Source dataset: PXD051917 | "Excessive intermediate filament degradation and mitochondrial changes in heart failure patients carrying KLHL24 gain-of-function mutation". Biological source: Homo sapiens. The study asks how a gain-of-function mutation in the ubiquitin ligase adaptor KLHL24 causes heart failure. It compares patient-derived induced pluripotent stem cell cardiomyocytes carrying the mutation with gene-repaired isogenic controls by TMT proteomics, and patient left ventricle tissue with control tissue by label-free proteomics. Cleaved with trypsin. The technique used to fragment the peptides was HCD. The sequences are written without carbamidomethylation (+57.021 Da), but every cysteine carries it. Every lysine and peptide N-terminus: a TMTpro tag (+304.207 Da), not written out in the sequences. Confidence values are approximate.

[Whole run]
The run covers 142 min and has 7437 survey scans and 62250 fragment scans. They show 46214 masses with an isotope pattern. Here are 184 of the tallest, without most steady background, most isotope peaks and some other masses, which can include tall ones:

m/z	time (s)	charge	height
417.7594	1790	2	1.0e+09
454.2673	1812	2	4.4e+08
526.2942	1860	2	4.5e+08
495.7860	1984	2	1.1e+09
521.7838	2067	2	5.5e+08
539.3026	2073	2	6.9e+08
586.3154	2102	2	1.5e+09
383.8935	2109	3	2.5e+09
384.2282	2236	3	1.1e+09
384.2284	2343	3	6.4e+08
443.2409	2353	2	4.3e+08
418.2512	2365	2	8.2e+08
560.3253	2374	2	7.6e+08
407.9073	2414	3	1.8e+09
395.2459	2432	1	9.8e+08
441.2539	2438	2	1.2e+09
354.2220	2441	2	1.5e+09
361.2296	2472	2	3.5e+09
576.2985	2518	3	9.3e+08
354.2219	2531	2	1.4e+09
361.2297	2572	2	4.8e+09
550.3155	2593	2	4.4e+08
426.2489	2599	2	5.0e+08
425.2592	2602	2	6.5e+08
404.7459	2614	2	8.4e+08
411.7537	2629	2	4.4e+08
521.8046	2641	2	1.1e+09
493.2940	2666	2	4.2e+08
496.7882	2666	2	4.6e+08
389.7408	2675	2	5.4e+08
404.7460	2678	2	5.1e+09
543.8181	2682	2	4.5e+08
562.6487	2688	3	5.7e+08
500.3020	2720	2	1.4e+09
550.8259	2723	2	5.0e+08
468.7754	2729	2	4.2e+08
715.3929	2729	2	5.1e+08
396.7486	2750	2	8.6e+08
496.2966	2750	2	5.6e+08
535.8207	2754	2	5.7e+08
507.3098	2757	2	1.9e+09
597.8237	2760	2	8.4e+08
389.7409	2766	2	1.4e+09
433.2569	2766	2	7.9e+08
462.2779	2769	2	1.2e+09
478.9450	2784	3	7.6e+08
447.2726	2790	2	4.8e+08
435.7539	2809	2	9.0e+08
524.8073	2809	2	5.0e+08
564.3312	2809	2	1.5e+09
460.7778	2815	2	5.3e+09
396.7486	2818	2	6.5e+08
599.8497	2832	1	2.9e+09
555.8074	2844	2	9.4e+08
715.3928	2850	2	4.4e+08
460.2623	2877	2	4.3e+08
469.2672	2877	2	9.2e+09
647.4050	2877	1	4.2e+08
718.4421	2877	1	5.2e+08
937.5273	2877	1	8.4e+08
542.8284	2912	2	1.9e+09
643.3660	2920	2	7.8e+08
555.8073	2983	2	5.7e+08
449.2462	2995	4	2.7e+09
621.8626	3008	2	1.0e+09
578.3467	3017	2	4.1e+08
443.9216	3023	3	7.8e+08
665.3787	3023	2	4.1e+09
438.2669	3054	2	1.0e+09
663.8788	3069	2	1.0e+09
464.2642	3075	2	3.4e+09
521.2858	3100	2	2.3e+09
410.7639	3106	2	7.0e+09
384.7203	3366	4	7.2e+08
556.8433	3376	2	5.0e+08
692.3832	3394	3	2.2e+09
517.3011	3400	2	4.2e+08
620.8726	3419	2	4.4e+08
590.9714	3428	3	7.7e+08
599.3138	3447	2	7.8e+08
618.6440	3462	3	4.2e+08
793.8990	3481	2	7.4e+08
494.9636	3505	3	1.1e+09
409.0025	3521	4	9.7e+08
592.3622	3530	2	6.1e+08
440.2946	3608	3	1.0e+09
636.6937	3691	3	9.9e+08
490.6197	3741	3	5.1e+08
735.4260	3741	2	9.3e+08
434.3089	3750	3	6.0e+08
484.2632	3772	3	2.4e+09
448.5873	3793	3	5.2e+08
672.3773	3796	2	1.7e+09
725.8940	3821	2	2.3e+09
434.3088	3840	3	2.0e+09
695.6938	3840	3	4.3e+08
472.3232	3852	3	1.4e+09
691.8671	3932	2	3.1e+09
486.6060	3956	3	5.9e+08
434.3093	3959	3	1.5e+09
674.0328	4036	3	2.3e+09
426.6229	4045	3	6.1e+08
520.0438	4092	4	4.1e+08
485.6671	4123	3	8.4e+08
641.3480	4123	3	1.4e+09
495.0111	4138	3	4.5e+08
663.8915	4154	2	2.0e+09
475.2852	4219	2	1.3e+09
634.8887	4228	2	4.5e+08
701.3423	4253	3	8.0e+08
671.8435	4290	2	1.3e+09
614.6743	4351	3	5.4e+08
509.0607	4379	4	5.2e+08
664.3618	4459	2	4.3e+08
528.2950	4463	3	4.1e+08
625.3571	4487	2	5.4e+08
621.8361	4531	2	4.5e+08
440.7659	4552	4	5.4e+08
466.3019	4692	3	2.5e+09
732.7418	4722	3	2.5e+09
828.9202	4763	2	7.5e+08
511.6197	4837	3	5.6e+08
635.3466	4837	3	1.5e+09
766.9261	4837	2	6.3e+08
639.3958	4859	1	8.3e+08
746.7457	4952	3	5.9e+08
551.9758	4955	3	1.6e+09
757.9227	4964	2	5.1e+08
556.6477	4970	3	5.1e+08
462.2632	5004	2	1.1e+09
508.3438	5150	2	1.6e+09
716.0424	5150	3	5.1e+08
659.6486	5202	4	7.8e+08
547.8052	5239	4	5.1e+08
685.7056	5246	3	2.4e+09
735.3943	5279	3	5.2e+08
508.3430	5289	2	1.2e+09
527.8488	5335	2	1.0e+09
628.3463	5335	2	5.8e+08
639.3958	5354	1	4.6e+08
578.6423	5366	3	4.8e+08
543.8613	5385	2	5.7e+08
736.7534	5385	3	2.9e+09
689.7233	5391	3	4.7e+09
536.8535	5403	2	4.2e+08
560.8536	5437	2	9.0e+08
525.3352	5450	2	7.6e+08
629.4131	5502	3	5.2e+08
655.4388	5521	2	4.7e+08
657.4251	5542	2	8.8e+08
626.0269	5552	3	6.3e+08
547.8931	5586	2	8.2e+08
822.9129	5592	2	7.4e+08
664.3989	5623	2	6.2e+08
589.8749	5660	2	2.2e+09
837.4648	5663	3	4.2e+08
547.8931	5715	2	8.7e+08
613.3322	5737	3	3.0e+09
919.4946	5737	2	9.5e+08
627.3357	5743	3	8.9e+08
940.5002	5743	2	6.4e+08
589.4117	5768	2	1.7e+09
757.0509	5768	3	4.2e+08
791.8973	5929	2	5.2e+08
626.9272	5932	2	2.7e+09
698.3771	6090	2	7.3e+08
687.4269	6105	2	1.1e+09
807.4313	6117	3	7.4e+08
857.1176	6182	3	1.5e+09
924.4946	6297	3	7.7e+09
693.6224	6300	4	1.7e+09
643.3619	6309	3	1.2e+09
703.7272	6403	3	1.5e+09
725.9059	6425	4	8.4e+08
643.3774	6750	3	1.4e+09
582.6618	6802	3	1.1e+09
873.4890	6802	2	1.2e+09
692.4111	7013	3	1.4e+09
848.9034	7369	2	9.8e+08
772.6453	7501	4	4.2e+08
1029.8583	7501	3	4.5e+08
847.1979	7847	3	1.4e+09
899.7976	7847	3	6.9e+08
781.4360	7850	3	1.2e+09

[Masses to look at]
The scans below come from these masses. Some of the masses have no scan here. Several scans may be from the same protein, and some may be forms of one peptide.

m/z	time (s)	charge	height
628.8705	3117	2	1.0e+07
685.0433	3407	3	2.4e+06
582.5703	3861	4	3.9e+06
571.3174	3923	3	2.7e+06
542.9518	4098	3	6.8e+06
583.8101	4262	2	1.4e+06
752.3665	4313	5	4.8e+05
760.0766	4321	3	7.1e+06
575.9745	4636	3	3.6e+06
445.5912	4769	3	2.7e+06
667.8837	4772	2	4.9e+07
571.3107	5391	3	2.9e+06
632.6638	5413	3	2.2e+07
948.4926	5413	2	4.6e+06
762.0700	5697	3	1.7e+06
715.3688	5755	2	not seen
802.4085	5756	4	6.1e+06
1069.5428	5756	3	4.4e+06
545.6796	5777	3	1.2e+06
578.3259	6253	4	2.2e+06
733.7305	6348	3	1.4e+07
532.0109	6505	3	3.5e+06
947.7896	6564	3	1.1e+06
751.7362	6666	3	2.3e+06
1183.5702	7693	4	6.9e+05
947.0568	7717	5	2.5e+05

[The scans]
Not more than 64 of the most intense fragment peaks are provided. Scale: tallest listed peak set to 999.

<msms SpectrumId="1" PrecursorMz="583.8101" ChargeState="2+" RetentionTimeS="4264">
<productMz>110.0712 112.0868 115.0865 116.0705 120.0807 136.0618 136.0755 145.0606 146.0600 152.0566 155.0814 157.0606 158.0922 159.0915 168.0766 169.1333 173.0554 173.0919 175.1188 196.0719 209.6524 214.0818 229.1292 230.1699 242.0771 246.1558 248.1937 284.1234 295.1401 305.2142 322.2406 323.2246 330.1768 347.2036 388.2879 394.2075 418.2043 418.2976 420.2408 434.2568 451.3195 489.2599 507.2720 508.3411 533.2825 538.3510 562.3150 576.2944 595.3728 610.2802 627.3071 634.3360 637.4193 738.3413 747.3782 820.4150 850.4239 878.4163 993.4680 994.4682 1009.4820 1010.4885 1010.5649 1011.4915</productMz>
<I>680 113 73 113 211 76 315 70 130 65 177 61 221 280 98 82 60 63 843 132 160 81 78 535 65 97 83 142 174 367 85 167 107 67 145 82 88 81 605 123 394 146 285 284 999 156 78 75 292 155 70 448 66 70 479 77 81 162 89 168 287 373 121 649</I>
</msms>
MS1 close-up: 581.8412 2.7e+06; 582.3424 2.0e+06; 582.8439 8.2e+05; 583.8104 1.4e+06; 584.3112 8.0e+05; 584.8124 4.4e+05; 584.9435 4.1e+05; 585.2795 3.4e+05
Top candidate: DVDWTAR
Confidence: 0.99
Also possible: -
From: Programmed cell death protein 2-like (PDCD2L, Q9BRP1)
Fragment annotation: 112.0868 -> Imm-R-NH3, 158.0922 -> y_1-NH3, 159.0915 -> Imm-W, 175.1188 -> y_1, 229.1292 -> y_2-NH3, 246.1558 -> y_2, 305.2142 -> intact tag, 330.1768 -> y_3-NH3, 347.2036 -> y_3, 420.2408 -> b_1, 533.2825 -> y_4, 634.3360 -> b_3, 747.3782 -> y_6, 820.4150 -> b_4

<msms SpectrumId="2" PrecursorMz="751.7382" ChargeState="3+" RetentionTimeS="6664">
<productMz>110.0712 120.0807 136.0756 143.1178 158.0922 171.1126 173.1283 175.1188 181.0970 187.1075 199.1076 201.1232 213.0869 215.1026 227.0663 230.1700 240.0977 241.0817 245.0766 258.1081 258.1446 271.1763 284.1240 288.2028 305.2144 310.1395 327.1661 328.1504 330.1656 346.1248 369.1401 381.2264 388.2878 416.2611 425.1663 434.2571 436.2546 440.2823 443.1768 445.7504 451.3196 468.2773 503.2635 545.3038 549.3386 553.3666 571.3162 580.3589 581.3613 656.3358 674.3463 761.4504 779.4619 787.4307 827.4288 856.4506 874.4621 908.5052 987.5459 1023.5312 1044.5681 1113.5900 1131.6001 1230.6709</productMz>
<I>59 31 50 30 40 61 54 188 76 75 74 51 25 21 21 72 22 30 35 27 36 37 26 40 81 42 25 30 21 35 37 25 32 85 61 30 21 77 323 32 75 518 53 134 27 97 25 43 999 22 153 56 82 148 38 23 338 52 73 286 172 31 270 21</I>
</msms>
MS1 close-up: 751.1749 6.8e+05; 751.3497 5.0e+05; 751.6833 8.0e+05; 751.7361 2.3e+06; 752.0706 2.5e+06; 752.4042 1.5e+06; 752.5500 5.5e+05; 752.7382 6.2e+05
Top candidate: YIPTEDVSGLSLEEQLR
Confidence: 0.99
Also possible: -
From: Baculoviral IAP repeat-containing protein 2 (BIRC2, Q13490)
Fragment annotation: 136.0756 -> Imm-Y, 143.1178 -> int GL-CO, 158.0922 -> y_1-NH3, 171.1126 -> int GL, 173.1283 -> int LS-CO, 175.1188 -> y_1, 181.0970 -> int PT-H2O, 187.1075 -> int VS, 199.1076 -> int PT, 201.1232 -> int LS, 215.1026 -> int DV, 227.0663 -> int ED-H2O, 240.0977 -> int EQ-H2O, 245.0766 -> int ED, 258.1081 -> int EQ, 258.1446 -> int SGL, 271.1763 -> y_2-NH3, 288.2028 -> y_2, 305.2144 -> intact tag, 310.1395 -> int PTE-H2O, 328.1504 -> int PTE, 330.1656 -> int SLE, 346.1248 -> int TED, 416.2611 -> y_3, 440.2823 -> a_1, 443.1768 -> int PTED, 468.2773 -> b_1, 545.3038 -> y_4, 553.3666 -> a_2, 581.3613 -> b_2, 656.3358 -> y_5-H2O, 674.3463 -> y_5, 761.4504 -> b_4-H2O, 779.4619 -> b_4, 787.4307 -> y_6, 856.4506 -> y_7-H2O, 874.4621 -> y_7, 908.5052 -> b_5, 987.5459 -> y_8, 1023.5312 -> b_6, 1044.5681 -> y_9, 1113.5900 -> y_10-H2O, 1131.6001 -> y_10, 1230.6709 -> y_11

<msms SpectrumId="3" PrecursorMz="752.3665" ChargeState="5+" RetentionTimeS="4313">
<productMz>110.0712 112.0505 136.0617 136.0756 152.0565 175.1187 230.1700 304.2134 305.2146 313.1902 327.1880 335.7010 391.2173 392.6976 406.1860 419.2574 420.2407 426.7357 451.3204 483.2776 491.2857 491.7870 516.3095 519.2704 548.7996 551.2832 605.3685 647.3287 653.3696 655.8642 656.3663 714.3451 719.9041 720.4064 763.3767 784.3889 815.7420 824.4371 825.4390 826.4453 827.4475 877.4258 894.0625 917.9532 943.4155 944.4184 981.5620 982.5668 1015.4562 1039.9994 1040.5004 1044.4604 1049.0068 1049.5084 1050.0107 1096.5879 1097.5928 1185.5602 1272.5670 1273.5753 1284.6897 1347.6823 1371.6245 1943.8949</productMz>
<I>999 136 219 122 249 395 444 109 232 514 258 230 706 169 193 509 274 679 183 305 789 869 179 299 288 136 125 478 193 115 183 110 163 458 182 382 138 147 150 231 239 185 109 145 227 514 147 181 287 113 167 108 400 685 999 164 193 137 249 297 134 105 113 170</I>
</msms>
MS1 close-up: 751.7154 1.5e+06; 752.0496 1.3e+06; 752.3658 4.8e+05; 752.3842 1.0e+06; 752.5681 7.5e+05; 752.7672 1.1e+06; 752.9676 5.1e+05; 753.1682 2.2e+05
Top candidate: NPHQALLHTANRPEDECVGEGLACHQLCAR
Confidence: 0.99
Also possible: -
From: Receptor tyrosine-protein kinase erbB-2 (ERBB2, P04626)
Fragment annotation: 110.0712 -> Imm-H, 175.1187 -> y_1, 305.2146 -> intact tag, 327.1880 -> b_3++, 391.2173 -> b_4++, 392.6976 -> y_6++, 406.1860 -> y_3, 419.2574 -> b_1, 426.7357 -> b_5++, 483.2776 -> b_6++, 516.3095 -> b_2, 519.2704 -> y_4, 647.3287 -> y_5, 653.3696 -> b_3, 763.3767 -> b_17+++, 784.3889 -> y_6, 877.4258 -> b_21+++, 894.0625 -> y_23+++, 944.4184 -> y_7, 1015.4562 -> y_8, 1185.5602 -> y_10, 1371.6245 -> y_12

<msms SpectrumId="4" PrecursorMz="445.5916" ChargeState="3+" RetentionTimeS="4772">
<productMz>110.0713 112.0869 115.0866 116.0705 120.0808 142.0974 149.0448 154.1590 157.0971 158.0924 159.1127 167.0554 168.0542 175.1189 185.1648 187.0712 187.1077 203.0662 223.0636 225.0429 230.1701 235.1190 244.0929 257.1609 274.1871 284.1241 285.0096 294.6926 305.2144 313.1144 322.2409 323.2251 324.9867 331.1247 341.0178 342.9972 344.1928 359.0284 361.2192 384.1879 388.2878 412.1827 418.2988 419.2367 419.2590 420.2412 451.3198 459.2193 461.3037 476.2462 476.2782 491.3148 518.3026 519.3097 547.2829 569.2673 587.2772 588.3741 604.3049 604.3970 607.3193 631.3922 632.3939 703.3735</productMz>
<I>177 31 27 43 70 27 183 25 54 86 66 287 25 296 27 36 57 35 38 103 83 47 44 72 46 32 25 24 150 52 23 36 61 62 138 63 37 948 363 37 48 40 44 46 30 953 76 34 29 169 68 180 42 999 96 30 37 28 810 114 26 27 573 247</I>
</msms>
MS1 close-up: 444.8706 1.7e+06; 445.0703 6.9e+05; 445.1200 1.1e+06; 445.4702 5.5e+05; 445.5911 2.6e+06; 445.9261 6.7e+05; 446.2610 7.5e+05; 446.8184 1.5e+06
Top candidate: DVLVGADSVR
Confidence: 0.99
Also possible: -
From: Synaptogyrin-2 (SYNGR2, O43760)
Fragment annotation: 112.0869 -> Imm-R-NH3, 157.0971 -> int VG, 158.0924 -> y_1-NH3, 159.1127 -> int SV-CO, 175.1189 -> y_1, 187.0712 -> int AD, 187.1077 -> int SV, 203.0662 -> int DS, 244.0929 -> int GAD, 257.1609 -> y_2-NH3, 274.1871 -> y_2, 305.2144 -> intact tag, 331.1247 -> int GADS, 344.1928 -> y_3-NH3, 361.2192 -> y_3, 420.2412 -> b_1, 459.2193 -> y_4-NH3, 476.2462 -> y_4, 491.3148 -> a_2, 519.3097 -> b_2, 547.2829 -> y_5, 587.2772 -> y_6-NH3, 604.3049 -> y_6, 604.3970 -> a_3, 632.3939 -> b_3, 703.3735 -> y_7

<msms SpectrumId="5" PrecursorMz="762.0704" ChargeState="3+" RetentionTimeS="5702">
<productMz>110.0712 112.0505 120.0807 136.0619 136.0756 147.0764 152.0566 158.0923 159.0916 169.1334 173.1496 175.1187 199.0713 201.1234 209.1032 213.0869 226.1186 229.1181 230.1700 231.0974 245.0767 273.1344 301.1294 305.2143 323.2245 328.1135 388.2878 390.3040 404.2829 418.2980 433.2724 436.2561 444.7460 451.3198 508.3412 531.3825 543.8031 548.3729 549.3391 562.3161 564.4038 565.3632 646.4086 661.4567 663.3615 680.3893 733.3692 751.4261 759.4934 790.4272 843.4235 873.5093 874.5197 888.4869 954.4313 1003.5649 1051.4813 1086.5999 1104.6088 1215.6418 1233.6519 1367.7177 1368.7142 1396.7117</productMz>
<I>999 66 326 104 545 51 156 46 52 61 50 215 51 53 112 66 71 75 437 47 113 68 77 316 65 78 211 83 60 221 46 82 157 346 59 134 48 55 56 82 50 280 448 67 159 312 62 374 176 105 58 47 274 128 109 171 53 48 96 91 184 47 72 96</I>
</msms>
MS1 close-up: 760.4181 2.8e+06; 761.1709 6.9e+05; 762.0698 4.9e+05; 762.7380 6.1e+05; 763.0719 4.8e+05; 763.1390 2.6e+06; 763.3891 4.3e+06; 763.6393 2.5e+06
Top candidate: LLDIDETEYHADGGK
Confidence: 0.99
Also possible: -
From: Receptor tyrosine-protein kinase erbB-2 (ERBB2, P04626)
Fragment annotation: 110.0712 -> Imm-H, 136.0756 -> Imm-Y, 201.1234 -> int LD-CO, 209.1032 -> int HA, 213.0869 -> int ET-H2O, 229.1181 -> int LD, 231.0974 -> int ET, 245.0767 -> int DE, 273.1344 -> int YH-CO, 301.1294 -> int YH, 305.2143 -> intact tag, 390.3040 -> a_1, 418.2980 -> b_1, 444.7460 -> y_6++, 451.3198 -> y_1, 508.3412 -> y_2, 531.3825 -> b_2, 565.3632 -> y_3, 646.4086 -> b_3, 663.3615 -> y_4-NH3, 680.3893 -> y_4, 751.4261 -> y_5, 759.4934 -> b_4, 874.5197 -> b_5, 888.4869 -> y_6, 1003.5649 -> b_6, 1086.5999 -> b_7-H2O, 1104.6088 -> b_7, 1215.6418 -> b_8-H2O, 1233.6519 -> b_8, 1368.7142 -> a_9, 1396.7117 -> b_9

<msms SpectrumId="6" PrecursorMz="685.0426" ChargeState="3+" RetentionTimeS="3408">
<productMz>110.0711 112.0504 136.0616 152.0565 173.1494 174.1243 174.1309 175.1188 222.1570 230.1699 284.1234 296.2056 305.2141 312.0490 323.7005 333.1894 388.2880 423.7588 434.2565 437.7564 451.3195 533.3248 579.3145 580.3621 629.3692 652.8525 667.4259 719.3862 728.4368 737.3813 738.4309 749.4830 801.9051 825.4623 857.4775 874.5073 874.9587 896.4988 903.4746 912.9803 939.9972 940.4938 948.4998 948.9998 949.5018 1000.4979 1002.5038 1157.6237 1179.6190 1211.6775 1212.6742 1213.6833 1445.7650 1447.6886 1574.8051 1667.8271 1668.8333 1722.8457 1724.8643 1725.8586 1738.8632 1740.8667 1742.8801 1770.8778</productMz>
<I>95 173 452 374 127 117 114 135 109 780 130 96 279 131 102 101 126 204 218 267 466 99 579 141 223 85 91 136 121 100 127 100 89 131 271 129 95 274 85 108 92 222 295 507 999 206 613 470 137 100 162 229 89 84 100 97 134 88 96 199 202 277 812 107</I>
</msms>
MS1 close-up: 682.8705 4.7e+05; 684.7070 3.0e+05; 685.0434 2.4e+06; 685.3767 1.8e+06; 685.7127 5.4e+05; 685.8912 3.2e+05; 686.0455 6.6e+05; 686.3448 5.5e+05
Top candidate: GGARVEPADASGTEK
Confidence: 0.99
Also possible: -
From: 4-trimethylaminobutyraldehyde dehydrogenase (ALDH9A1, P49189)
Fragment annotation: 284.1234 -> int PAD, 305.2141 -> intact tag, 323.7005 -> b_4++, 437.7564 -> b_6++, 451.3195 -> y_1, 579.3145 -> b_9++, 580.3621 -> y_2, 629.3692 -> b_4-NH3, 728.4368 -> b_5-NH3, 737.3813 -> b_13++, 738.4309 -> y_4, 801.9051 -> b_14++, 825.4623 -> y_5, 857.4775 -> b_6-NH3, 874.5073 -> b_6, 896.4988 -> y_6, 1157.6237 -> b_9, 1179.6190 -> y_9

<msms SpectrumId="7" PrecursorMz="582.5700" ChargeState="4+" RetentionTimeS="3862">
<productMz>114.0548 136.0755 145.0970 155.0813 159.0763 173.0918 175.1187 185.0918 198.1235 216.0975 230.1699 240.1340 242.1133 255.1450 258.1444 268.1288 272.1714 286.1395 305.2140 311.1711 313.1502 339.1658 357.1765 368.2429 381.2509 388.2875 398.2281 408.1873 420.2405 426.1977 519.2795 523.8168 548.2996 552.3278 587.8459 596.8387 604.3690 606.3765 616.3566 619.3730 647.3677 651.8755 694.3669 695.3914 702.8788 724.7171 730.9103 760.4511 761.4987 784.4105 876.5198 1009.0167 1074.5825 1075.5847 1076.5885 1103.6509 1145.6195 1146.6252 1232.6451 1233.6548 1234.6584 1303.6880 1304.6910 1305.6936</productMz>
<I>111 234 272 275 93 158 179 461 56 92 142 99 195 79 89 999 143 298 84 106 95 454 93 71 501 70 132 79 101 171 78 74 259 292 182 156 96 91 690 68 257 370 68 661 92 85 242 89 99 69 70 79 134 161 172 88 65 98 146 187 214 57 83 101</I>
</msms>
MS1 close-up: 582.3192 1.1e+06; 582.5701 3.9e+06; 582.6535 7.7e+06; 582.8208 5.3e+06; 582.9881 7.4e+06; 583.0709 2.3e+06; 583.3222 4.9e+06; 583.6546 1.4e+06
Top candidate: DQVIYPDGREDQKR
Confidence: 0.99
Also possible: -
From: ATP-binding cassette sub-family D member 3 (ABCD3, P28288)
Fragment annotation: 136.0755 -> Imm-Y, 175.1187 -> y_1, 305.2140 -> intact tag, 368.2429 -> y_3++, 398.2281 -> y_7+++, 420.2405 -> b_1, 548.2996 -> b_2, 596.8387 -> y_7++, 619.3730 -> a_3, 647.3677 -> b_3, 694.3669 -> y_9-NH3++, 702.8788 -> y_9++, 760.4511 -> b_4, 784.4105 -> y_10++

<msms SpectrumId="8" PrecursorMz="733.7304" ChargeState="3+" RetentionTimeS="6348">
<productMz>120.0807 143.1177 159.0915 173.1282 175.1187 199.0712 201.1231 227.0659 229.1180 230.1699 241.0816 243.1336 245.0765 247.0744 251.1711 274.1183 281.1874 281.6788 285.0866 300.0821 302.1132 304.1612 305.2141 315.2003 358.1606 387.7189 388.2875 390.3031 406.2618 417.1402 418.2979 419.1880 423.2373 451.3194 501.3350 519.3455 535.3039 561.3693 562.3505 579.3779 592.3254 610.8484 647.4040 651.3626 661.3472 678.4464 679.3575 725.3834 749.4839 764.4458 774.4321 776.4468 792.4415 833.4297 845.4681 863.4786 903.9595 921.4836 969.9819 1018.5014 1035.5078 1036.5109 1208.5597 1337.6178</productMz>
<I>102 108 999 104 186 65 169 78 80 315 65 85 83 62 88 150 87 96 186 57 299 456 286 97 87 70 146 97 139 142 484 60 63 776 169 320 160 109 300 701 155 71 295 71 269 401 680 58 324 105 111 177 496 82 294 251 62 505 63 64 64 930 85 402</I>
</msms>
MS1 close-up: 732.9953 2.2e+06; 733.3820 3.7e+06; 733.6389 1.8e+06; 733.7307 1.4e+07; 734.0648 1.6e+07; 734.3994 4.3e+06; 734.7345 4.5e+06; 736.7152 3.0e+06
Top candidate: TEGSLEDWDIAVQK
Confidence: 0.99
Also possible: -
From: Spliceosome associated factor 3, U4/U6 recycling protein (SART3, Q15020)
Fragment annotation: 159.0915 -> Imm-W, 173.1282 -> int SL-CO, 201.1231 -> int SL, 227.0659 -> int ED-H2O, 229.1180 -> int DI, 243.1336 -> int LE, 245.0765 -> int ED, 274.1183 -> int DW-CO, 281.6788 -> y_2-NH3++, 302.1132 -> int DW, 305.2141 -> intact tag, 358.1606 -> int LED, 406.2618 -> b_1, 417.1402 -> int DWD, 451.3194 -> y_1, 535.3039 -> b_2, 561.3693 -> y_2-H2O, 562.3505 -> y_2-NH3, 579.3779 -> y_2, 592.3254 -> b_3, 651.3626 -> a_4, 661.3472 -> b_4-H2O, 678.4464 -> y_3, 679.3575 -> b_4, 749.4839 -> y_4, 764.4458 -> a_5, 774.4321 -> b_5-H2O, 792.4415 -> b_5, 921.4836 -> b_6, 1018.5014 -> b_7-H2O, 1036.5109 -> b_7, 1337.6178 -> b_9

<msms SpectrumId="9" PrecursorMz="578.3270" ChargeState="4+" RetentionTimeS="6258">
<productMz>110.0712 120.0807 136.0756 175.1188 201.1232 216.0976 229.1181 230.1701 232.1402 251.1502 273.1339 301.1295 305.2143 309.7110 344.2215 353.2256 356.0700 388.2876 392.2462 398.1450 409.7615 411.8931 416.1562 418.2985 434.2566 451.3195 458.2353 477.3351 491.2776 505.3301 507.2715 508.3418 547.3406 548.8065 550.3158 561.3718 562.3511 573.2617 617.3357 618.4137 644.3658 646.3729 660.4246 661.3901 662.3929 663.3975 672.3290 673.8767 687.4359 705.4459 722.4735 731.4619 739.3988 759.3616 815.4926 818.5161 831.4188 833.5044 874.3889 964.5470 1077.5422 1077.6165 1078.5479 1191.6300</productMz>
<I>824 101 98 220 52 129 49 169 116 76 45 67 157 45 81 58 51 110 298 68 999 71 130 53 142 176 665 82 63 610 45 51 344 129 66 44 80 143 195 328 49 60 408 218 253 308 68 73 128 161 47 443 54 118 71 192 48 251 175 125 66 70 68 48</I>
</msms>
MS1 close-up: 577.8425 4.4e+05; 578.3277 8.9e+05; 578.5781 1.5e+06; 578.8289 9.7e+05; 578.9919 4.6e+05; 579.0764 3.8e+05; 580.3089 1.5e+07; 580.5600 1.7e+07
Top candidate: SLLSQMLHYDPNKR
Confidence: 0.99
Also possible: -
From: Cyclin-dependent kinase 2 (CDK2, P24941)
Fragment annotation: 110.0712 -> Imm-H, 136.0756 -> Imm-Y, 175.1188 -> y_1, 201.1232 -> int LS, 216.0976 -> int SQ, 251.1502 -> int LH, 273.1339 -> int HY-CO, 301.1295 -> int HY, 305.2143 -> intact tag, 392.2462 -> b_1, 409.7615 -> y_4++, 411.8931 -> y_7+++, 416.1562 -> int HYD, 477.3351 -> a_2, 505.3301 -> b_2, 548.8065 -> y_6++, 617.3357 -> y_7++, 618.4137 -> b_3, 673.8767 -> y_8++, 687.4359 -> b_4-H2O, 705.4459 -> b_4, 739.3988 -> y_9++, 815.4926 -> b_5-H2O, 818.5161 -> y_4, 833.5044 -> b_5, 964.5470 -> b_6

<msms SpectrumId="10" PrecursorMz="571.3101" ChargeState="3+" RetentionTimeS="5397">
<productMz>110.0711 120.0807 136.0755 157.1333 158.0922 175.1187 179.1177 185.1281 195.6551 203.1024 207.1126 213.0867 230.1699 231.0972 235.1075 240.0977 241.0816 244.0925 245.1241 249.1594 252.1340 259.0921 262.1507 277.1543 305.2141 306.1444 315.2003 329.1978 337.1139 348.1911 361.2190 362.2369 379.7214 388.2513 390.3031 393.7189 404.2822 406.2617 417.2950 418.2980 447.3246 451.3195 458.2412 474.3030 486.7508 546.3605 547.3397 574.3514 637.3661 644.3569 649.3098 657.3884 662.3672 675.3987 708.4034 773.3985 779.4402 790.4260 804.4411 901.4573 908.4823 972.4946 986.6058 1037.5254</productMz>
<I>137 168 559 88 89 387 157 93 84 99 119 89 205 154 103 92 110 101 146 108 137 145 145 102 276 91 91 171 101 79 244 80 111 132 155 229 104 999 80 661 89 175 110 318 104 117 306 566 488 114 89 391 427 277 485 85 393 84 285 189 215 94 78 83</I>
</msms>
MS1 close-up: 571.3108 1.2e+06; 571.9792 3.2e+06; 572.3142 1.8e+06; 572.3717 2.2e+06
Top candidate: TPATEEAAYLVSR
Confidence: 0.99
Also possible: -
From: 5-phosphohydroxy-L-lysine phospho-lyase (PHYKPL, Q8IUZ5)
Fragment annotation: 136.0755 -> Imm-Y, 158.0922 -> y_1-NH3, 175.1187 -> y_1, 203.1024 -> int TE-CO, 207.1126 -> int AY-CO, 213.0867 -> int TE-H2O, 231.0972 -> int TE, 235.1075 -> int AY, 241.0816 -> int EE-H2O, 245.1241 -> y_2-NH3, 249.1594 -> int YL-CO, 259.0921 -> int EE, 262.1507 -> y_2, 277.1543 -> int YL, 305.2141 -> intact tag, 306.1444 -> int AAY, 348.1911 -> int AYL, 361.2190 -> y_3, 406.2617 -> b_1, 474.3030 -> y_4, 546.3605 -> a_3, 574.3514 -> b_3, 637.3661 -> y_5, 657.3884 -> b_4-H2O, 675.3987 -> b_4, 708.4034 -> y_6, 779.4402 -> y_7, 804.4411 -> b_5, 908.4823 -> y_8, 1037.5254 -> y_9

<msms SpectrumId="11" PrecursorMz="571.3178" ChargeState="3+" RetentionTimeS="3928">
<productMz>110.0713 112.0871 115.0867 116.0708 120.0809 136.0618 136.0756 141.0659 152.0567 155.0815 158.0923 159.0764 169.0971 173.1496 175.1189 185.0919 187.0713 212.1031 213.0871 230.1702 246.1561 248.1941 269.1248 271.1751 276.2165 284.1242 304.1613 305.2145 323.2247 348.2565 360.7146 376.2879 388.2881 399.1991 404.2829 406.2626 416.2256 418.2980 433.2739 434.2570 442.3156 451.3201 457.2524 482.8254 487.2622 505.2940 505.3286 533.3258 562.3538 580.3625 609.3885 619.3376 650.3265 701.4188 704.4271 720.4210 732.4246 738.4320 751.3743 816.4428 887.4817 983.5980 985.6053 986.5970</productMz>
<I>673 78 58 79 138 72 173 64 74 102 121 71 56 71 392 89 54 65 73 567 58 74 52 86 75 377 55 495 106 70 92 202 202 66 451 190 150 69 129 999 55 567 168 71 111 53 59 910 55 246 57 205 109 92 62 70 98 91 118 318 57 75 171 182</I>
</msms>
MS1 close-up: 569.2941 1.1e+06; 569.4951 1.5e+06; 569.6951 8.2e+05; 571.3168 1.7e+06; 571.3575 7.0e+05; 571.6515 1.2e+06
Against scan 6, this peptide measures about 341.17 Da lighter. Shared peaks include that scan's y_1, y_2 and y_4. Shifted by that mass: scan 6's b_6 to 533.3258 (b_2 here), b_9 to 816.4428 (b_5 here).
Top candidate: VEPADASGTEK
Confidence: 0.99
Also possible: -
From: 4-trimethylaminobutyraldehyde dehydrogenase (ALDH9A1, P49189)
Fragment annotation: 284.1242 -> int PAD, 305.2145 -> intact tag, 360.7146 -> y_4-H2O++, 376.2879 -> a_1, 404.2829 -> b_1, 451.3201 -> y_1, 505.3286 -> a_2, 533.3258 -> b_2, 562.3538 -> y_2-H2O, 580.3625 -> y_2, 701.4188 -> b_4, 720.4210 -> y_4-H2O, 738.4320 -> y_4, 816.4428 -> b_5, 887.4817 -> b_6

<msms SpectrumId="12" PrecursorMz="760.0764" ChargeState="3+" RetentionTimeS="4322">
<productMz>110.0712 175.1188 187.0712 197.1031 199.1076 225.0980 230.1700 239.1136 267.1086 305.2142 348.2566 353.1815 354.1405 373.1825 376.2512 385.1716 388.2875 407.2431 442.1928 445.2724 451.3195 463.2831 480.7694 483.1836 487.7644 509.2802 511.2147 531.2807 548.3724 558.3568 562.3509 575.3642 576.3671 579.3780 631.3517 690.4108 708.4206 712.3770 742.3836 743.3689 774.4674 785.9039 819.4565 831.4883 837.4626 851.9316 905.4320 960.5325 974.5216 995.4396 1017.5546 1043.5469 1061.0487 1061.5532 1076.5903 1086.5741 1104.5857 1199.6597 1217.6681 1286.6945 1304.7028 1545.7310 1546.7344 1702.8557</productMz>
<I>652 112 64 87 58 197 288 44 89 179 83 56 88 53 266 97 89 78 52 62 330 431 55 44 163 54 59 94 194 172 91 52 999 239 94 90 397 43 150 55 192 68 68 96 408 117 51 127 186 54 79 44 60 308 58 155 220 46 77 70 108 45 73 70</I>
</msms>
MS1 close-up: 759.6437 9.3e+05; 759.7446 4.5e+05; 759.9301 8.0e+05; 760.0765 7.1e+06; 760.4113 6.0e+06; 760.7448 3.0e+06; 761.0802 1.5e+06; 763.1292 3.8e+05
Top candidate: ASLPTGEGSISHEEQK
Confidence: 0.99
Also possible: -
From: MICOS complex subunit MIC25 (CHCHD6, Q9BRQ6)
Fragment annotation: 110.0712 -> Imm-H, 187.0712 -> int GE, 197.1031 -> int SH-CO, 199.1076 -> int PT, 225.0980 -> int SH, 239.1136 -> int HE-CO, 267.1086 -> int HE, 305.2142 -> intact tag, 348.2566 -> a_1, 354.1405 -> int SHE, 376.2512 -> b_1, 385.1716 -> int PTGE, 442.1928 -> int PTGEG, 445.2724 -> b_2-H2O, 451.3195 -> y_1, 463.2831 -> b_2, 483.1836 -> int SHEE, 487.7644 -> y_5++, 531.2807 -> y_6++, 548.3724 -> a_3, 558.3568 -> b_3-H2O, 562.3509 -> y_2-NH3, 576.3671 -> b_3, 579.3780 -> y_2, 690.4108 -> y_3-H2O, 708.4206 -> y_3, 712.3770 -> b_12-H2O++, 774.4674 -> b_5, 785.9039 -> b_13++, 819.4565 -> y_4-H2O, 831.4883 -> b_6, 837.4626 -> y_4, 851.9316 -> y_13++, 960.5325 -> b_7, 974.5216 -> y_5, 1017.5546 -> b_8, 1043.5469 -> y_6-H2O, 1061.5532 -> y_6, 1076.5903 -> a_9, 1086.5741 -> b_9-H2O, 1104.5857 -> b_9, 1199.6597 -> b_10-H2O, 1217.6681 -> b_10, 1286.6945 -> b_11-H2O, 1304.7028 -> b_11, 1702.8557 -> y_13

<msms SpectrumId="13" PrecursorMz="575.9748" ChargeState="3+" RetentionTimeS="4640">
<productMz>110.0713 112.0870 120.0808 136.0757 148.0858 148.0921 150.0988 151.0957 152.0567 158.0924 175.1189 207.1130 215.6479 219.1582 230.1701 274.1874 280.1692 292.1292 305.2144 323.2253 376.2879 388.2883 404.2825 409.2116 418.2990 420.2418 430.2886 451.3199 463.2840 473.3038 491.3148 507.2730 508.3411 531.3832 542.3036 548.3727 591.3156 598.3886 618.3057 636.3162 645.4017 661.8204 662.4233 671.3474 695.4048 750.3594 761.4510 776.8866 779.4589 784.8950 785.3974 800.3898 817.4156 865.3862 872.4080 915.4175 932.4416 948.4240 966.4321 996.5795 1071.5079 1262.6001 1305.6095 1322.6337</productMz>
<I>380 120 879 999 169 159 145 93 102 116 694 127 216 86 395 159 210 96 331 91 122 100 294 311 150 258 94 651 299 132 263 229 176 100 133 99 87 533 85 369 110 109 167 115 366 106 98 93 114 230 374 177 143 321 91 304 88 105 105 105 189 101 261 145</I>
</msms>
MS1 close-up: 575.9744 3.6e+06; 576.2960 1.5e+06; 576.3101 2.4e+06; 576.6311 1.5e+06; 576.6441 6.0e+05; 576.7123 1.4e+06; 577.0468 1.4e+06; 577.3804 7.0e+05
Top candidate: VSFGVDEEERVR
Confidence: 0.99
Also possible: -
From: MICOS complex subunit MIC25 (CHCHD6, Q9BRQ6)
Fragment annotation: 112.0870 -> Imm-R-NH3, 120.0808 -> Imm-F, 158.0924 -> y_1-NH3, 175.1189 -> y_1, 215.6479 -> y_3++, 274.1874 -> y_2, 280.1692 -> y_4++, 292.1292 -> int SFG, 305.2144 -> intact tag, 376.2879 -> a_1, 404.2825 -> b_1, 409.2116 -> y_6++, 430.2886 -> y_3, 473.3038 -> b_2-H2O, 491.3148 -> b_2, 542.3036 -> y_4-NH3, 618.3057 -> y_10++, 661.8204 -> y_11++, 671.3474 -> y_5-NH3, 695.4048 -> b_4, 800.3898 -> y_6-NH3, 817.4156 -> y_6, 915.4175 -> y_7-NH3, 932.4416 -> y_7, 1071.5079 -> y_9-NH3, 1305.6095 -> y_11-NH3, 1322.6337 -> y_11
Probable second peptide in the scan: DSENDTYFK (3+, m/z 576.30): 451.3199 -> y_1, 507.2730 -> b_2, 598.3886 -> y_2, 636.3162 -> b_3, 750.3594 -> b_4, 761.4510 -> y_3, 865.3862 -> b_5, 966.4321 -> b_6

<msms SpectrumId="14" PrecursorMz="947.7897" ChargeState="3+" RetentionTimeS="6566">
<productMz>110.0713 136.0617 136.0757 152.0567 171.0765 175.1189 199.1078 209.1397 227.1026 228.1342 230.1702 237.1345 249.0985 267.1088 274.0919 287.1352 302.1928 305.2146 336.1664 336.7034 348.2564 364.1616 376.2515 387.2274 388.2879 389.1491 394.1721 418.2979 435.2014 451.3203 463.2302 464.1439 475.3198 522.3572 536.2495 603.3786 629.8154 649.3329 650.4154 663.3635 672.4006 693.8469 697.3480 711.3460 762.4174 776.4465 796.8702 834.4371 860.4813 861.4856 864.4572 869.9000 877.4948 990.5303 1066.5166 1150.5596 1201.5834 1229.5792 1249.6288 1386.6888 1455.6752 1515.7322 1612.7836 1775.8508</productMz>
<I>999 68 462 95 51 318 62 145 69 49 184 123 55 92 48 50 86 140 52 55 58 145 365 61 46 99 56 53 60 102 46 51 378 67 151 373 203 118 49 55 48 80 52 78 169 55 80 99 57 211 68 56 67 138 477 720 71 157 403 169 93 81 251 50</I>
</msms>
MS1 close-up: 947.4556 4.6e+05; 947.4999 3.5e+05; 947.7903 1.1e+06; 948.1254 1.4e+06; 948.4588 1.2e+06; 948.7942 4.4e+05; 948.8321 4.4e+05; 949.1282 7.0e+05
Top candidate: AVQCTSDYPEHVCEVLLTMER
Confidence: 0.99
Also possible: -
From: Spliceosome associated factor 3, U4/U6 recycling protein (SART3, Q15020)
Fragment annotation: 110.0713 -> Imm-H, 136.0757 -> Imm-Y, 175.1189 -> y_1, 199.1078 -> int PE-CO, 209.1397 -> int HV-CO, 227.1026 -> int PE, 228.1342 -> int VQ, 237.1345 -> int HV, 249.0985 -> int EH-H2O, 267.1088 -> int EH, 287.1352 -> y_2-NH3, 305.2146 -> intact tag, 348.2564 -> a_1, 364.1616 -> int PEH, 376.2515 -> b_1, 389.1491 -> int VCE, 435.2014 -> y_3, 463.2302 -> int PEHV, 464.1439 -> int CTSD, 475.3198 -> b_2, 536.2495 -> y_4, 603.3786 -> b_3, 649.3329 -> y_5, 693.8469 -> y_11++, 762.4174 -> y_6, 796.8702 -> b_11++, 861.4856 -> y_7, 864.4572 -> b_5, 990.5303 -> y_8, 1066.5166 -> b_7, 1150.5596 -> y_9, 1201.5834 -> a_8, 1229.5792 -> b_8, 1249.6288 -> y_10, 1386.6888 -> y_11, 1455.6752 -> b_10, 1515.7322 -> y_12, 1612.7836 -> y_13, 1775.8508 -> y_14

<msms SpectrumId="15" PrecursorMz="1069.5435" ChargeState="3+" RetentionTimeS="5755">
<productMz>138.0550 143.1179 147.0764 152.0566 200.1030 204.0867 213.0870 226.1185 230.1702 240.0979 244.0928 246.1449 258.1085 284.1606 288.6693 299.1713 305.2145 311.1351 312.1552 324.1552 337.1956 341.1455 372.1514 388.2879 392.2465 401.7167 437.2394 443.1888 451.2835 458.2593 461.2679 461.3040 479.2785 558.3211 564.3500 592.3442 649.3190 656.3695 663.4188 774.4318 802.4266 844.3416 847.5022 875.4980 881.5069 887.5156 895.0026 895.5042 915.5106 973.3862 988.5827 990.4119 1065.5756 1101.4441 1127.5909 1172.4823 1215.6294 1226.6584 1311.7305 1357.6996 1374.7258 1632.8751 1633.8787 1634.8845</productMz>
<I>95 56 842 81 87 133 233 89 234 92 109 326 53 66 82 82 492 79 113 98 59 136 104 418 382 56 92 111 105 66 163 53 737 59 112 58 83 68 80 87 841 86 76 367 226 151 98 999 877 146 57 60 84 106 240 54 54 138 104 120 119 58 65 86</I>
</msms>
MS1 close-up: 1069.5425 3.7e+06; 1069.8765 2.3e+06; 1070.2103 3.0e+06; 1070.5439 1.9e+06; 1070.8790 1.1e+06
Top candidate: SSPPELPDVMKPQDSGSSANEQAVQ
Confidence: 0.90
Also possible: -
From: Elongin-B (ELOB, Q15370)
Fragment annotation: 147.0764 -> y_1, 200.1030 -> int QA, 213.0870 -> int PD, 226.1185 -> int PQ, 240.0979 -> int EQ-H2O, 244.0928 -> int QD, 246.1449 -> y_2, 258.1085 -> int EQ, 299.1713 -> y_3-H2O, 305.2145 -> intact tag, 312.1552 -> int PDV, 324.1552 -> int PPE, 341.1455 -> int PQD, 372.1514 -> int NEQ, 392.2465 -> b_1, 437.2394 -> int PPEL, 443.1888 -> int ANEQ, 451.2835 -> a_2, 461.2679 -> b_2-H2O, 479.2785 -> b_2, 558.3211 -> b_3-H2O, 564.3500 -> int MK, 649.3190 -> int PPELPD, 663.4188 -> int VMK, 774.4318 -> a_5, 802.4266 -> b_5, 875.4980 -> int PDVMK, 887.5156 -> a_6, 895.5042 -> b_11++, 915.5106 -> b_6, 1065.5756 -> b_14++, 1127.5909 -> b_8, 1215.6294 -> b_18-H2O++, 1226.6584 -> b_9, 1357.6996 -> b_10

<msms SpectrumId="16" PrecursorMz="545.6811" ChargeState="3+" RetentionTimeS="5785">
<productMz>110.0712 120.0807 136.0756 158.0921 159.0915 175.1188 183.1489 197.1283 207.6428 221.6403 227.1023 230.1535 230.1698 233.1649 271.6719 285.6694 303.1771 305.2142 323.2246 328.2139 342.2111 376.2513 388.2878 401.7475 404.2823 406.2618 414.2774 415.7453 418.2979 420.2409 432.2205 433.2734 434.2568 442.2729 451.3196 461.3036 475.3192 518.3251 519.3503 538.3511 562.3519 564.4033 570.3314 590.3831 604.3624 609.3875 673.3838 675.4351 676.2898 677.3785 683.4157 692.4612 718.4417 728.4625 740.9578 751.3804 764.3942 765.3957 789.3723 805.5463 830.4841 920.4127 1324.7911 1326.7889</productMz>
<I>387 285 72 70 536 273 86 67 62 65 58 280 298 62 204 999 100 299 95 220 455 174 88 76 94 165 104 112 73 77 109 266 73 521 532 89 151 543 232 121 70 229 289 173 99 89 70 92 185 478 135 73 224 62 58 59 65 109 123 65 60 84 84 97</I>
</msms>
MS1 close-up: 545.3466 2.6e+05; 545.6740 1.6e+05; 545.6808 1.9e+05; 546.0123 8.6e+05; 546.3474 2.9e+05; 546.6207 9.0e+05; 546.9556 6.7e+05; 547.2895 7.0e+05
Top candidate: HQLFLQLK
Confidence: 0.99
Also possible: -
From: G protein pathway suppressor 2 (GPS2, Q13227)
Fragment annotation: 110.0712 -> Imm-H, 120.0807 -> Imm-F, 221.6403 -> b_1++, 285.6694 -> b_2++, 305.2142 -> intact tag, 342.2111 -> b_3++, 414.2774 -> a_1, 415.7453 -> b_4++, 442.2729 -> b_1, 451.3196 -> y_1, 564.4033 -> y_2, 570.3314 -> b_2, 675.4351 -> y_3-NH3, 683.4157 -> b_3, 692.4612 -> y_3, 805.5463 -> y_4, 830.4841 -> b_4

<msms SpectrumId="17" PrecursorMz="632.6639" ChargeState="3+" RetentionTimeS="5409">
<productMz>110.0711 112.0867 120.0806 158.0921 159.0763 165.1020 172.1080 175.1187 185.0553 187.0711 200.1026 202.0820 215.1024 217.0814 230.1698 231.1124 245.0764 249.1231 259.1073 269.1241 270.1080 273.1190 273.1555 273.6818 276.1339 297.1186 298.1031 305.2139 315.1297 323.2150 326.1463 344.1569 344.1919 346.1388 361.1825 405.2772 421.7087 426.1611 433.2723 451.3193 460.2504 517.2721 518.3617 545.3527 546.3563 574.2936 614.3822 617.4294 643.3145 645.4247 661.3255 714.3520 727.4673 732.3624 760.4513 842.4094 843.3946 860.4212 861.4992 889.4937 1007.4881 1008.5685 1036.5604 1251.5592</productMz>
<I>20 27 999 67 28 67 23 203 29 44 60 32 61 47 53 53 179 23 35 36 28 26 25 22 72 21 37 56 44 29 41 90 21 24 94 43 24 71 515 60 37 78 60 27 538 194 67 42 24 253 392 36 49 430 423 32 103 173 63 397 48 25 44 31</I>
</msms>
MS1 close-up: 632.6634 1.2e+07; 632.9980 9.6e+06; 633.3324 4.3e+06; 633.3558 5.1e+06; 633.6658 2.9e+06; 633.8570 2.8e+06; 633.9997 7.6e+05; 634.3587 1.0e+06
Top candidate: QLVDEFQASGGVGER
Confidence: 0.99
Also possible: -
From: Carnitine O-acetyltransferase (CRAT, P43155)
Fragment annotation: 112.0867 -> Imm-R-NH3, 120.0806 -> Imm-F, 158.0921 -> y_1-NH3, 159.0763 -> int AS, 172.1080 -> int QA-CO, 175.1187 -> y_1, 187.0711 -> int GE, 200.1026 -> int QA, 202.0820 -> int SGG, 215.1024 -> int VD, 217.0814 -> int DE-CO, 245.0764 -> int DE, 273.1190 -> int ASGG, 276.1339 -> int FQ, 305.2139 -> intact tag, 344.1569 -> y_3-NH3, 361.1825 -> y_3, 405.2772 -> a_1, 421.7087 -> y_9-H2O++, 433.2723 -> b_1, 460.2504 -> y_4, 517.2721 -> y_5, 518.3617 -> a_2, 546.3563 -> b_2, 574.2936 -> y_6, 617.4294 -> a_3, 643.3145 -> y_7-H2O, 645.4247 -> b_3, 661.3255 -> y_7, 714.3520 -> y_8-H2O, 732.3624 -> y_8, 760.4513 -> b_4, 842.4094 -> y_9-H2O, 843.3946 -> y_9-NH3, 860.4212 -> y_9, 861.4992 -> a_5, 889.4937 -> b_5, 1007.4881 -> y_10, 1008.5685 -> a_6, 1036.5604 -> b_6, 1251.5592 -> y_12

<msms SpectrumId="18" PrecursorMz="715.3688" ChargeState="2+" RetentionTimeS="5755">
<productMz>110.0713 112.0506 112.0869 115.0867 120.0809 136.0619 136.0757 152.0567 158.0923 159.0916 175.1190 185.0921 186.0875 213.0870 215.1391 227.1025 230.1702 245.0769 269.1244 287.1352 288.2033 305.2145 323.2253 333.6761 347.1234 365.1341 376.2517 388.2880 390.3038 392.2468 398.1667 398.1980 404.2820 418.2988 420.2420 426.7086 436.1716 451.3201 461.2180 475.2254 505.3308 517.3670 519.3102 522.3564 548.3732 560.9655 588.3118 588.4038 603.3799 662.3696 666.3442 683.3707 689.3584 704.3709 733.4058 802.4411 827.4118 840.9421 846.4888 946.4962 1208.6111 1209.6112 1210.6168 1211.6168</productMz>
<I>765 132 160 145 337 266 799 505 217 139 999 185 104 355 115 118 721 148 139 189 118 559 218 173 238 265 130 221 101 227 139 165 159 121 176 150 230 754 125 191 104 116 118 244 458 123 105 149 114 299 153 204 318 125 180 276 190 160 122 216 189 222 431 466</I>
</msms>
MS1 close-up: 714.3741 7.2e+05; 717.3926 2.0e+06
Top candidate: DLEALM(ox)FDR
Confidence: 0.65
Also possible: -
From: Phosphoglucomutase-1 (PGM1, P36871), if the peptide is right
Fragment annotation: 112.0869 -> Imm-R-NH3, 120.0809 -> Imm-F, 158.0923 -> y_1-NH3, 175.1190 -> y_1, 305.2145 -> intact tag, 392.2468 -> a_1, 420.2420 -> b_1, 505.3308 -> a_2, 662.3696 -> b_3, 683.3707 -> precursor-CH4SO++, 704.3709 -> y_6-CH4SO, 733.4058 -> b_4, 846.4888 -> b_5, 946.4962 -> y_8-CH4SO

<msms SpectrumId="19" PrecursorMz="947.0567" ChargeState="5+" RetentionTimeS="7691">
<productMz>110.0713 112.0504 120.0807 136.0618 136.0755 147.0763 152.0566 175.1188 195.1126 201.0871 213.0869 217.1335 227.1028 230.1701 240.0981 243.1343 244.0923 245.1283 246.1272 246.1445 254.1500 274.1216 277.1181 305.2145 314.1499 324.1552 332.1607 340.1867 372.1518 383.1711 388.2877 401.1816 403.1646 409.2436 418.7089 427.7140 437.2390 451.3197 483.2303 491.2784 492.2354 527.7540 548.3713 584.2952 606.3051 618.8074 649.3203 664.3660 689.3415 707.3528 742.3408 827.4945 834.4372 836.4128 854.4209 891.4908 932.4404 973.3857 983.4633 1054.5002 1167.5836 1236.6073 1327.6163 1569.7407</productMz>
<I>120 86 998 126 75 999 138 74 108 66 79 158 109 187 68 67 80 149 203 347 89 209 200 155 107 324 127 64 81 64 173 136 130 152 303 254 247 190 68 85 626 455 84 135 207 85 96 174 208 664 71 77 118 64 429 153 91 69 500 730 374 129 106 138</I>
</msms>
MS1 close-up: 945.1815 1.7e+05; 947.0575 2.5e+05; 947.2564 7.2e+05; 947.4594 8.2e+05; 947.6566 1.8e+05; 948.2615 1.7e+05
Top candidate: ADDTFEALCIEPFSSPPELPDVM(ox)KPQDSGSSANEQAVQ
Confidence: 0.90
Also possible: -
From: Elongin-B (ELOB, Q15370)
Fragment annotation: 120.0807 -> Imm-F, 147.0763 -> y_1, 195.1126 -> int PP, 201.0871 -> int EA, 213.0869 -> int PD, 217.1335 -> int PF-CO, 227.1028 -> int EP, 243.1343 -> int IE, 244.0923 -> int QD, 245.1283 -> int PF, 246.1272 -> int LC-CO, 246.1445 -> y_2, 274.1216 -> int LC, 277.1181 -> int FE, 305.2145 -> intact tag, 314.1499 -> int PFS-H2O, 324.1552 -> int PPE, 332.1607 -> int PFS, 340.1867 -> int IEP, 372.1518 -> int NEQ, 403.1646 -> int CIE, 437.2390 -> int PPEL, 491.2784 -> b_2, 606.3051 -> b_3, 649.3203 -> int PPELPD, 689.3415 -> b_4-H2O, 707.3528 -> b_4, 742.3408 -> y_7-NH3, 836.4128 -> b_5-H2O, 854.4209 -> b_5, 891.4908 -> int PDVM(ox)K, 983.4633 -> b_6, 1054.5002 -> b_7, 1167.5836 -> b_8, 1327.6163 -> b_9, 1569.7407 -> b_11

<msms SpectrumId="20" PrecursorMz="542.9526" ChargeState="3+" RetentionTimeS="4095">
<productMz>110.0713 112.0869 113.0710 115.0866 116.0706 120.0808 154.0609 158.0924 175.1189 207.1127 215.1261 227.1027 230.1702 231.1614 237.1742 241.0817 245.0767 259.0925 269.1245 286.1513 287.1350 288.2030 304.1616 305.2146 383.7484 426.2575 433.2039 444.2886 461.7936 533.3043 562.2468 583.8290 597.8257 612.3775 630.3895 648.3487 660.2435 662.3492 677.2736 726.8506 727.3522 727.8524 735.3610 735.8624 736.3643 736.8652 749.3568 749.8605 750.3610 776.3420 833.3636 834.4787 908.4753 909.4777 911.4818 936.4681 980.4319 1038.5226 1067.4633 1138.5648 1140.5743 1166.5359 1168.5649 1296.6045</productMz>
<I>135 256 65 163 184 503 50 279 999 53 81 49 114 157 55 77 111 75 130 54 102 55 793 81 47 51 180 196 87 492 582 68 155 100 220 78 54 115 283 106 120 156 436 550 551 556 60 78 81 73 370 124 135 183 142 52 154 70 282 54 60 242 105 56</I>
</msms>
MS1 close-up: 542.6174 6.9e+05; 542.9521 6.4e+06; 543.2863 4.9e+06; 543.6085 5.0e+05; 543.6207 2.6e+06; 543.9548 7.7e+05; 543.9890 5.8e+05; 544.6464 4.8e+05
Top candidate: RVSFGVDEEER
Confidence: 0.99
Also possible: -
From: MICOS complex subunit MIC25 (CHCHD6, Q9BRQ6)
Fragment annotation: 112.0869 -> Imm-R-NH3, 120.0808 -> Imm-F, 158.0924 -> y_1-NH3, 175.1189 -> y_1, 231.1614 -> b_1++, 241.0817 -> int EE-H2O, 245.0767 -> int DE, 259.0925 -> int EE, 286.1513 -> y_2-H2O, 287.1350 -> y_2-NH3, 304.1616 -> y_2, 305.2146 -> intact tag, 426.2575 -> b_5++, 433.2039 -> y_3, 533.3043 -> b_7++, 562.2468 -> y_4, 597.8257 -> b_8++, 630.3895 -> b_3-NH3, 660.2435 -> y_5-NH3, 662.3492 -> b_9++, 677.2736 -> y_5, 776.3420 -> y_6, 833.3636 -> y_7, 834.4787 -> b_5-NH3, 980.4319 -> y_8, 1067.4633 -> y_9, 1166.5359 -> y_10

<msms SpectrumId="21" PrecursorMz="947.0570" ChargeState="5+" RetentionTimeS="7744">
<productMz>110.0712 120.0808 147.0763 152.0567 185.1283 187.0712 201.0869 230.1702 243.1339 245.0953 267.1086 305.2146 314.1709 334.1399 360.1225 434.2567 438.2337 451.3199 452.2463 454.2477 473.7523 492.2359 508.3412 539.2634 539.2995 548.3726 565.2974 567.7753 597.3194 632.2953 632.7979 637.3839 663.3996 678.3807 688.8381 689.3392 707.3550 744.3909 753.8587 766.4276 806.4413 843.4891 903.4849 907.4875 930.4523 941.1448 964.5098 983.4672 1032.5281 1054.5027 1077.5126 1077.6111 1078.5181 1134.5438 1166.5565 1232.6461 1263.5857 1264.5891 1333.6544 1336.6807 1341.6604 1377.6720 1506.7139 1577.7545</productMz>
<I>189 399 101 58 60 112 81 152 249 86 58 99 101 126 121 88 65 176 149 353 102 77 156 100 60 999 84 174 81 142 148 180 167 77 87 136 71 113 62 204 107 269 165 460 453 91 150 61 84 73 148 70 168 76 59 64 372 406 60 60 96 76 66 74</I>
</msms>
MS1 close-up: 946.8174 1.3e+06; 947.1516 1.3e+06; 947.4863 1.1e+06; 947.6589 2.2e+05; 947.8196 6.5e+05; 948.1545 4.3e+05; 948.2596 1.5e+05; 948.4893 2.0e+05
The same precursor as scan 19. The peaks in common include that scan's b_4, b_6, b_7 and y_1.
Top candidate: ADDTFEALCIEPFSSPPELPDVM(ox)KPQDSGSSANEQAVQ
Confidence: 0.60
Also possible: -
From: Elongin-B (ELOB, Q15370), if the peptide is right
Fragment annotation: 120.0808 -> Imm-F, 147.0763 -> y_1, 305.2146 -> intact tag, 689.3392 -> b_4-H2O, 707.3550 -> b_4, 983.4672 -> b_6, 1054.5027 -> b_7, 1577.7545 -> precursor+++
Probable second peptide in the scan: MELQSALEEAEASLEHEEGK (3+, m/z 946.82): 451.3199 -> y_1, 508.3412 -> y_2, 565.2974 -> b_2, 637.3839 -> y_3, 678.3807 -> b_3, 766.4276 -> y_4, 806.4413 -> b_4, 903.4849 -> y_5, 964.5098 -> b_6, 1032.5281 -> y_6, 1232.6461 -> y_8

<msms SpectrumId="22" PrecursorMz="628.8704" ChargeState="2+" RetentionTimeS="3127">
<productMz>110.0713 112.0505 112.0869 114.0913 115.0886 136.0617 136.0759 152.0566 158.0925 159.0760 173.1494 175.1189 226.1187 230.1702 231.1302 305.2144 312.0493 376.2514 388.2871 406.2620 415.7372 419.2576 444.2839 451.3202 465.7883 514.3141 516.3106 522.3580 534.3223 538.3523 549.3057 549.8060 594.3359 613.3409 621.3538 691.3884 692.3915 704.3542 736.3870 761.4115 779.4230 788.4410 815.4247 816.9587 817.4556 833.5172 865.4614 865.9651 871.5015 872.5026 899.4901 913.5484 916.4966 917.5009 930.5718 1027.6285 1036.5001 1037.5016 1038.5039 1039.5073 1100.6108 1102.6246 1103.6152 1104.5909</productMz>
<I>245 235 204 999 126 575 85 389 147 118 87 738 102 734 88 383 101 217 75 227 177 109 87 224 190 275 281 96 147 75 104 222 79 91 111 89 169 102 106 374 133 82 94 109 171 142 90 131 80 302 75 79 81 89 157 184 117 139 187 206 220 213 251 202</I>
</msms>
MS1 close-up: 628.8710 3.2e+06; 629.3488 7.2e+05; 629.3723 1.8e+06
Top candidate: not identified

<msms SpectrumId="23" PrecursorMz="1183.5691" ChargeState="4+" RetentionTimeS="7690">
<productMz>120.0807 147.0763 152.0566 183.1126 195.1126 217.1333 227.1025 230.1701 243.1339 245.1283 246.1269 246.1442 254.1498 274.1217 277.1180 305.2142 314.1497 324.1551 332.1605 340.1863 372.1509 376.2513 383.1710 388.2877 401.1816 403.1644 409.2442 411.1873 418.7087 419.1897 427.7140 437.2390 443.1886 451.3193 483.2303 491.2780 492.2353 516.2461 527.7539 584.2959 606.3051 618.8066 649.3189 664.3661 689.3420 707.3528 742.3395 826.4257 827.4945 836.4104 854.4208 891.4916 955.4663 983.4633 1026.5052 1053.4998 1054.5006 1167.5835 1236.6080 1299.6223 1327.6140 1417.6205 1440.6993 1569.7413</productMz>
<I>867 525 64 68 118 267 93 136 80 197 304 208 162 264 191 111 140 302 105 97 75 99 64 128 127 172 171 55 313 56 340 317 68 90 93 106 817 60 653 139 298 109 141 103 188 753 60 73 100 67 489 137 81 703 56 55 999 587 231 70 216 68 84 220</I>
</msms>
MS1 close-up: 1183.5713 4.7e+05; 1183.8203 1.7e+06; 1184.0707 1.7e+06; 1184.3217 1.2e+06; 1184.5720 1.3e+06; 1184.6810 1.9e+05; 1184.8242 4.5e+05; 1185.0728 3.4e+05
Same neutral mass as scan 19, in a different charge state and at about the same time. The peaks in common include scan 19's b_5, b_6, b_7, b_8, b_9, b_11, y_1 and y_2.
Top candidate: ADDTFEALCIEPFSSPPELPDVM(ox)KPQDSGSSANEQAVQ
Confidence: 0.90
Also possible: -
From: Elongin-B (ELOB, Q15370)
Fragment annotation: 120.0807 -> Imm-F, 147.0763 -> y_1, 195.1126 -> int PP, 217.1333 -> int PF-CO, 227.1025 -> int EP, 243.1339 -> int IE, 245.1283 -> int PF, 246.1269 -> int LC-CO, 246.1442 -> y_2, 274.1217 -> int LC, 277.1180 -> int FE, 305.2142 -> intact tag, 314.1497 -> int PFS-H2O, 324.1551 -> int PPE, 332.1605 -> int PFS, 340.1863 -> int IEP, 372.1509 -> int NEQ, 376.2513 -> b_1, 403.1644 -> int CIE, 411.1873 -> int SPPE, 419.1897 -> int PFSS, 437.2390 -> int PPEL, 443.1886 -> int ANEQ, 491.2780 -> b_2, 516.2461 -> int LCIE, 606.3051 -> b_3, 649.3189 -> int PPELPD, 689.3420 -> b_4-H2O, 707.3528 -> b_4, 742.3395 -> y_7-NH3, 826.4257 -> a_5, 836.4104 -> b_5-H2O, 854.4208 -> b_5, 891.4916 -> int PDVM(ox)K, 955.4663 -> a_6, 983.4633 -> b_6, 1026.5052 -> a_7, 1054.5006 -> b_7, 1167.5835 -> b_8, 1299.6223 -> a_9, 1327.6140 -> b_9, 1417.6205 -> y_14, 1440.6993 -> b_10, 1569.7413 -> b_11

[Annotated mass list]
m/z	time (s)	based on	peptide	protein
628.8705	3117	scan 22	unknown	-
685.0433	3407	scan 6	GGARVEPADASGTEK	ALDH9A1
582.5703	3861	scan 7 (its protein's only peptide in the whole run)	DQVIYPDGREDQKR	ABCD3 (rests on one peptide)
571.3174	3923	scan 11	VEPADASGTEK	ALDH9A1
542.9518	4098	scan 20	RVSFGVDEEER	CHCHD6
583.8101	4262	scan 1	DVDWTAR	PDCD2L
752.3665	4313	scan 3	NPHQALLHTANRPEDECVGEGLACHQLCAR	ERBB2
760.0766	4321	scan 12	ASLPTGEGSISHEEQK	CHCHD6
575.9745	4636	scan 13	VSFGVDEEERVR	CHCHD6
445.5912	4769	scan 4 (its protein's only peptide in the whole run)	DVLVGADSVR	SYNGR2 (rests on one peptide)
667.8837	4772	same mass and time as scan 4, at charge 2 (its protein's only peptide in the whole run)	DVLVGADSVR	SYNGR2 (rests on one peptide)
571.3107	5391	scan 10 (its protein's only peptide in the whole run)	TPATEEAAYLVSR	PHYKPL (rests on one peptide)
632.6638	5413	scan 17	QLVDEFQASGGVGER	CRAT
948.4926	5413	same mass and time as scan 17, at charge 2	QLVDEFQASGGVGER	CRAT
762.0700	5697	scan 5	LLDIDETEYHADGGK	ERBB2
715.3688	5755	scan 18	DLEALM(ox)FDR (uncertain)	PGM1, if the peptide is right
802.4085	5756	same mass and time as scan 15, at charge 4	SSPPELPDVMKPQDSGSSANEQAVQ	ELOB
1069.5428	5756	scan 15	SSPPELPDVMKPQDSGSSANEQAVQ	ELOB
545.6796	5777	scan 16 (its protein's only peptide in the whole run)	HQLFLQLK	GPS2 (rests on one peptide)
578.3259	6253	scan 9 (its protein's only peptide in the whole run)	SLLSQMLHYDPNKR	CDK2 (rests on one peptide)
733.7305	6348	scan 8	TEGSLEDWDIAVQK	SART3
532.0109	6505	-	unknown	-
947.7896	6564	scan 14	AVQCTSDYPEHVCEVLLTMER	SART3
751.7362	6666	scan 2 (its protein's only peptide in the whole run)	YIPTEDVSGLSLEEQLR	BIRC2 (rests on one peptide)
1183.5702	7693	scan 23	ADDTFEALCIEPFSSPPELPDVM(ox)KPQDSGSSANEQAVQ	ELOB
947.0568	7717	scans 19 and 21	ADDTFEALCIEPFSSPPELPDVM(ox)KPQDSGSSANEQAVQ	ELOB

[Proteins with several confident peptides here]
- Scans 3 and 5: 2 peptides of Receptor tyrosine-protein kinase erbB-2 (ERBB2, P04626). These scans cover residues 488-517 and 869-883 of its 1255 residues.
- Scans 6 and 11: 2 peptides of 4-trimethylaminobutyraldehyde dehydrogenase (ALDH9A1, P49189). These scans cover residues 16-30 of its 494 residues.
- Scans 8 and 14: 2 peptides of Spliceosome associated factor 3, U4/U6 recycling protein (SART3, Q15020). These scans cover residues 534-568 of its 963 residues.
- Scans 12, 13 and 20: 3 peptides of MICOS complex subunit MIC25 (CHCHD6, Q9BRQ6). These scans cover residues 11-23 and 118-133 of its 235 residues.
- Scans 15, 19 and 23: 2 peptides of Elongin-B (ELOB, Q15370). These scans cover residues 81-118 of its 118 residues. Scan 21 may belong here too.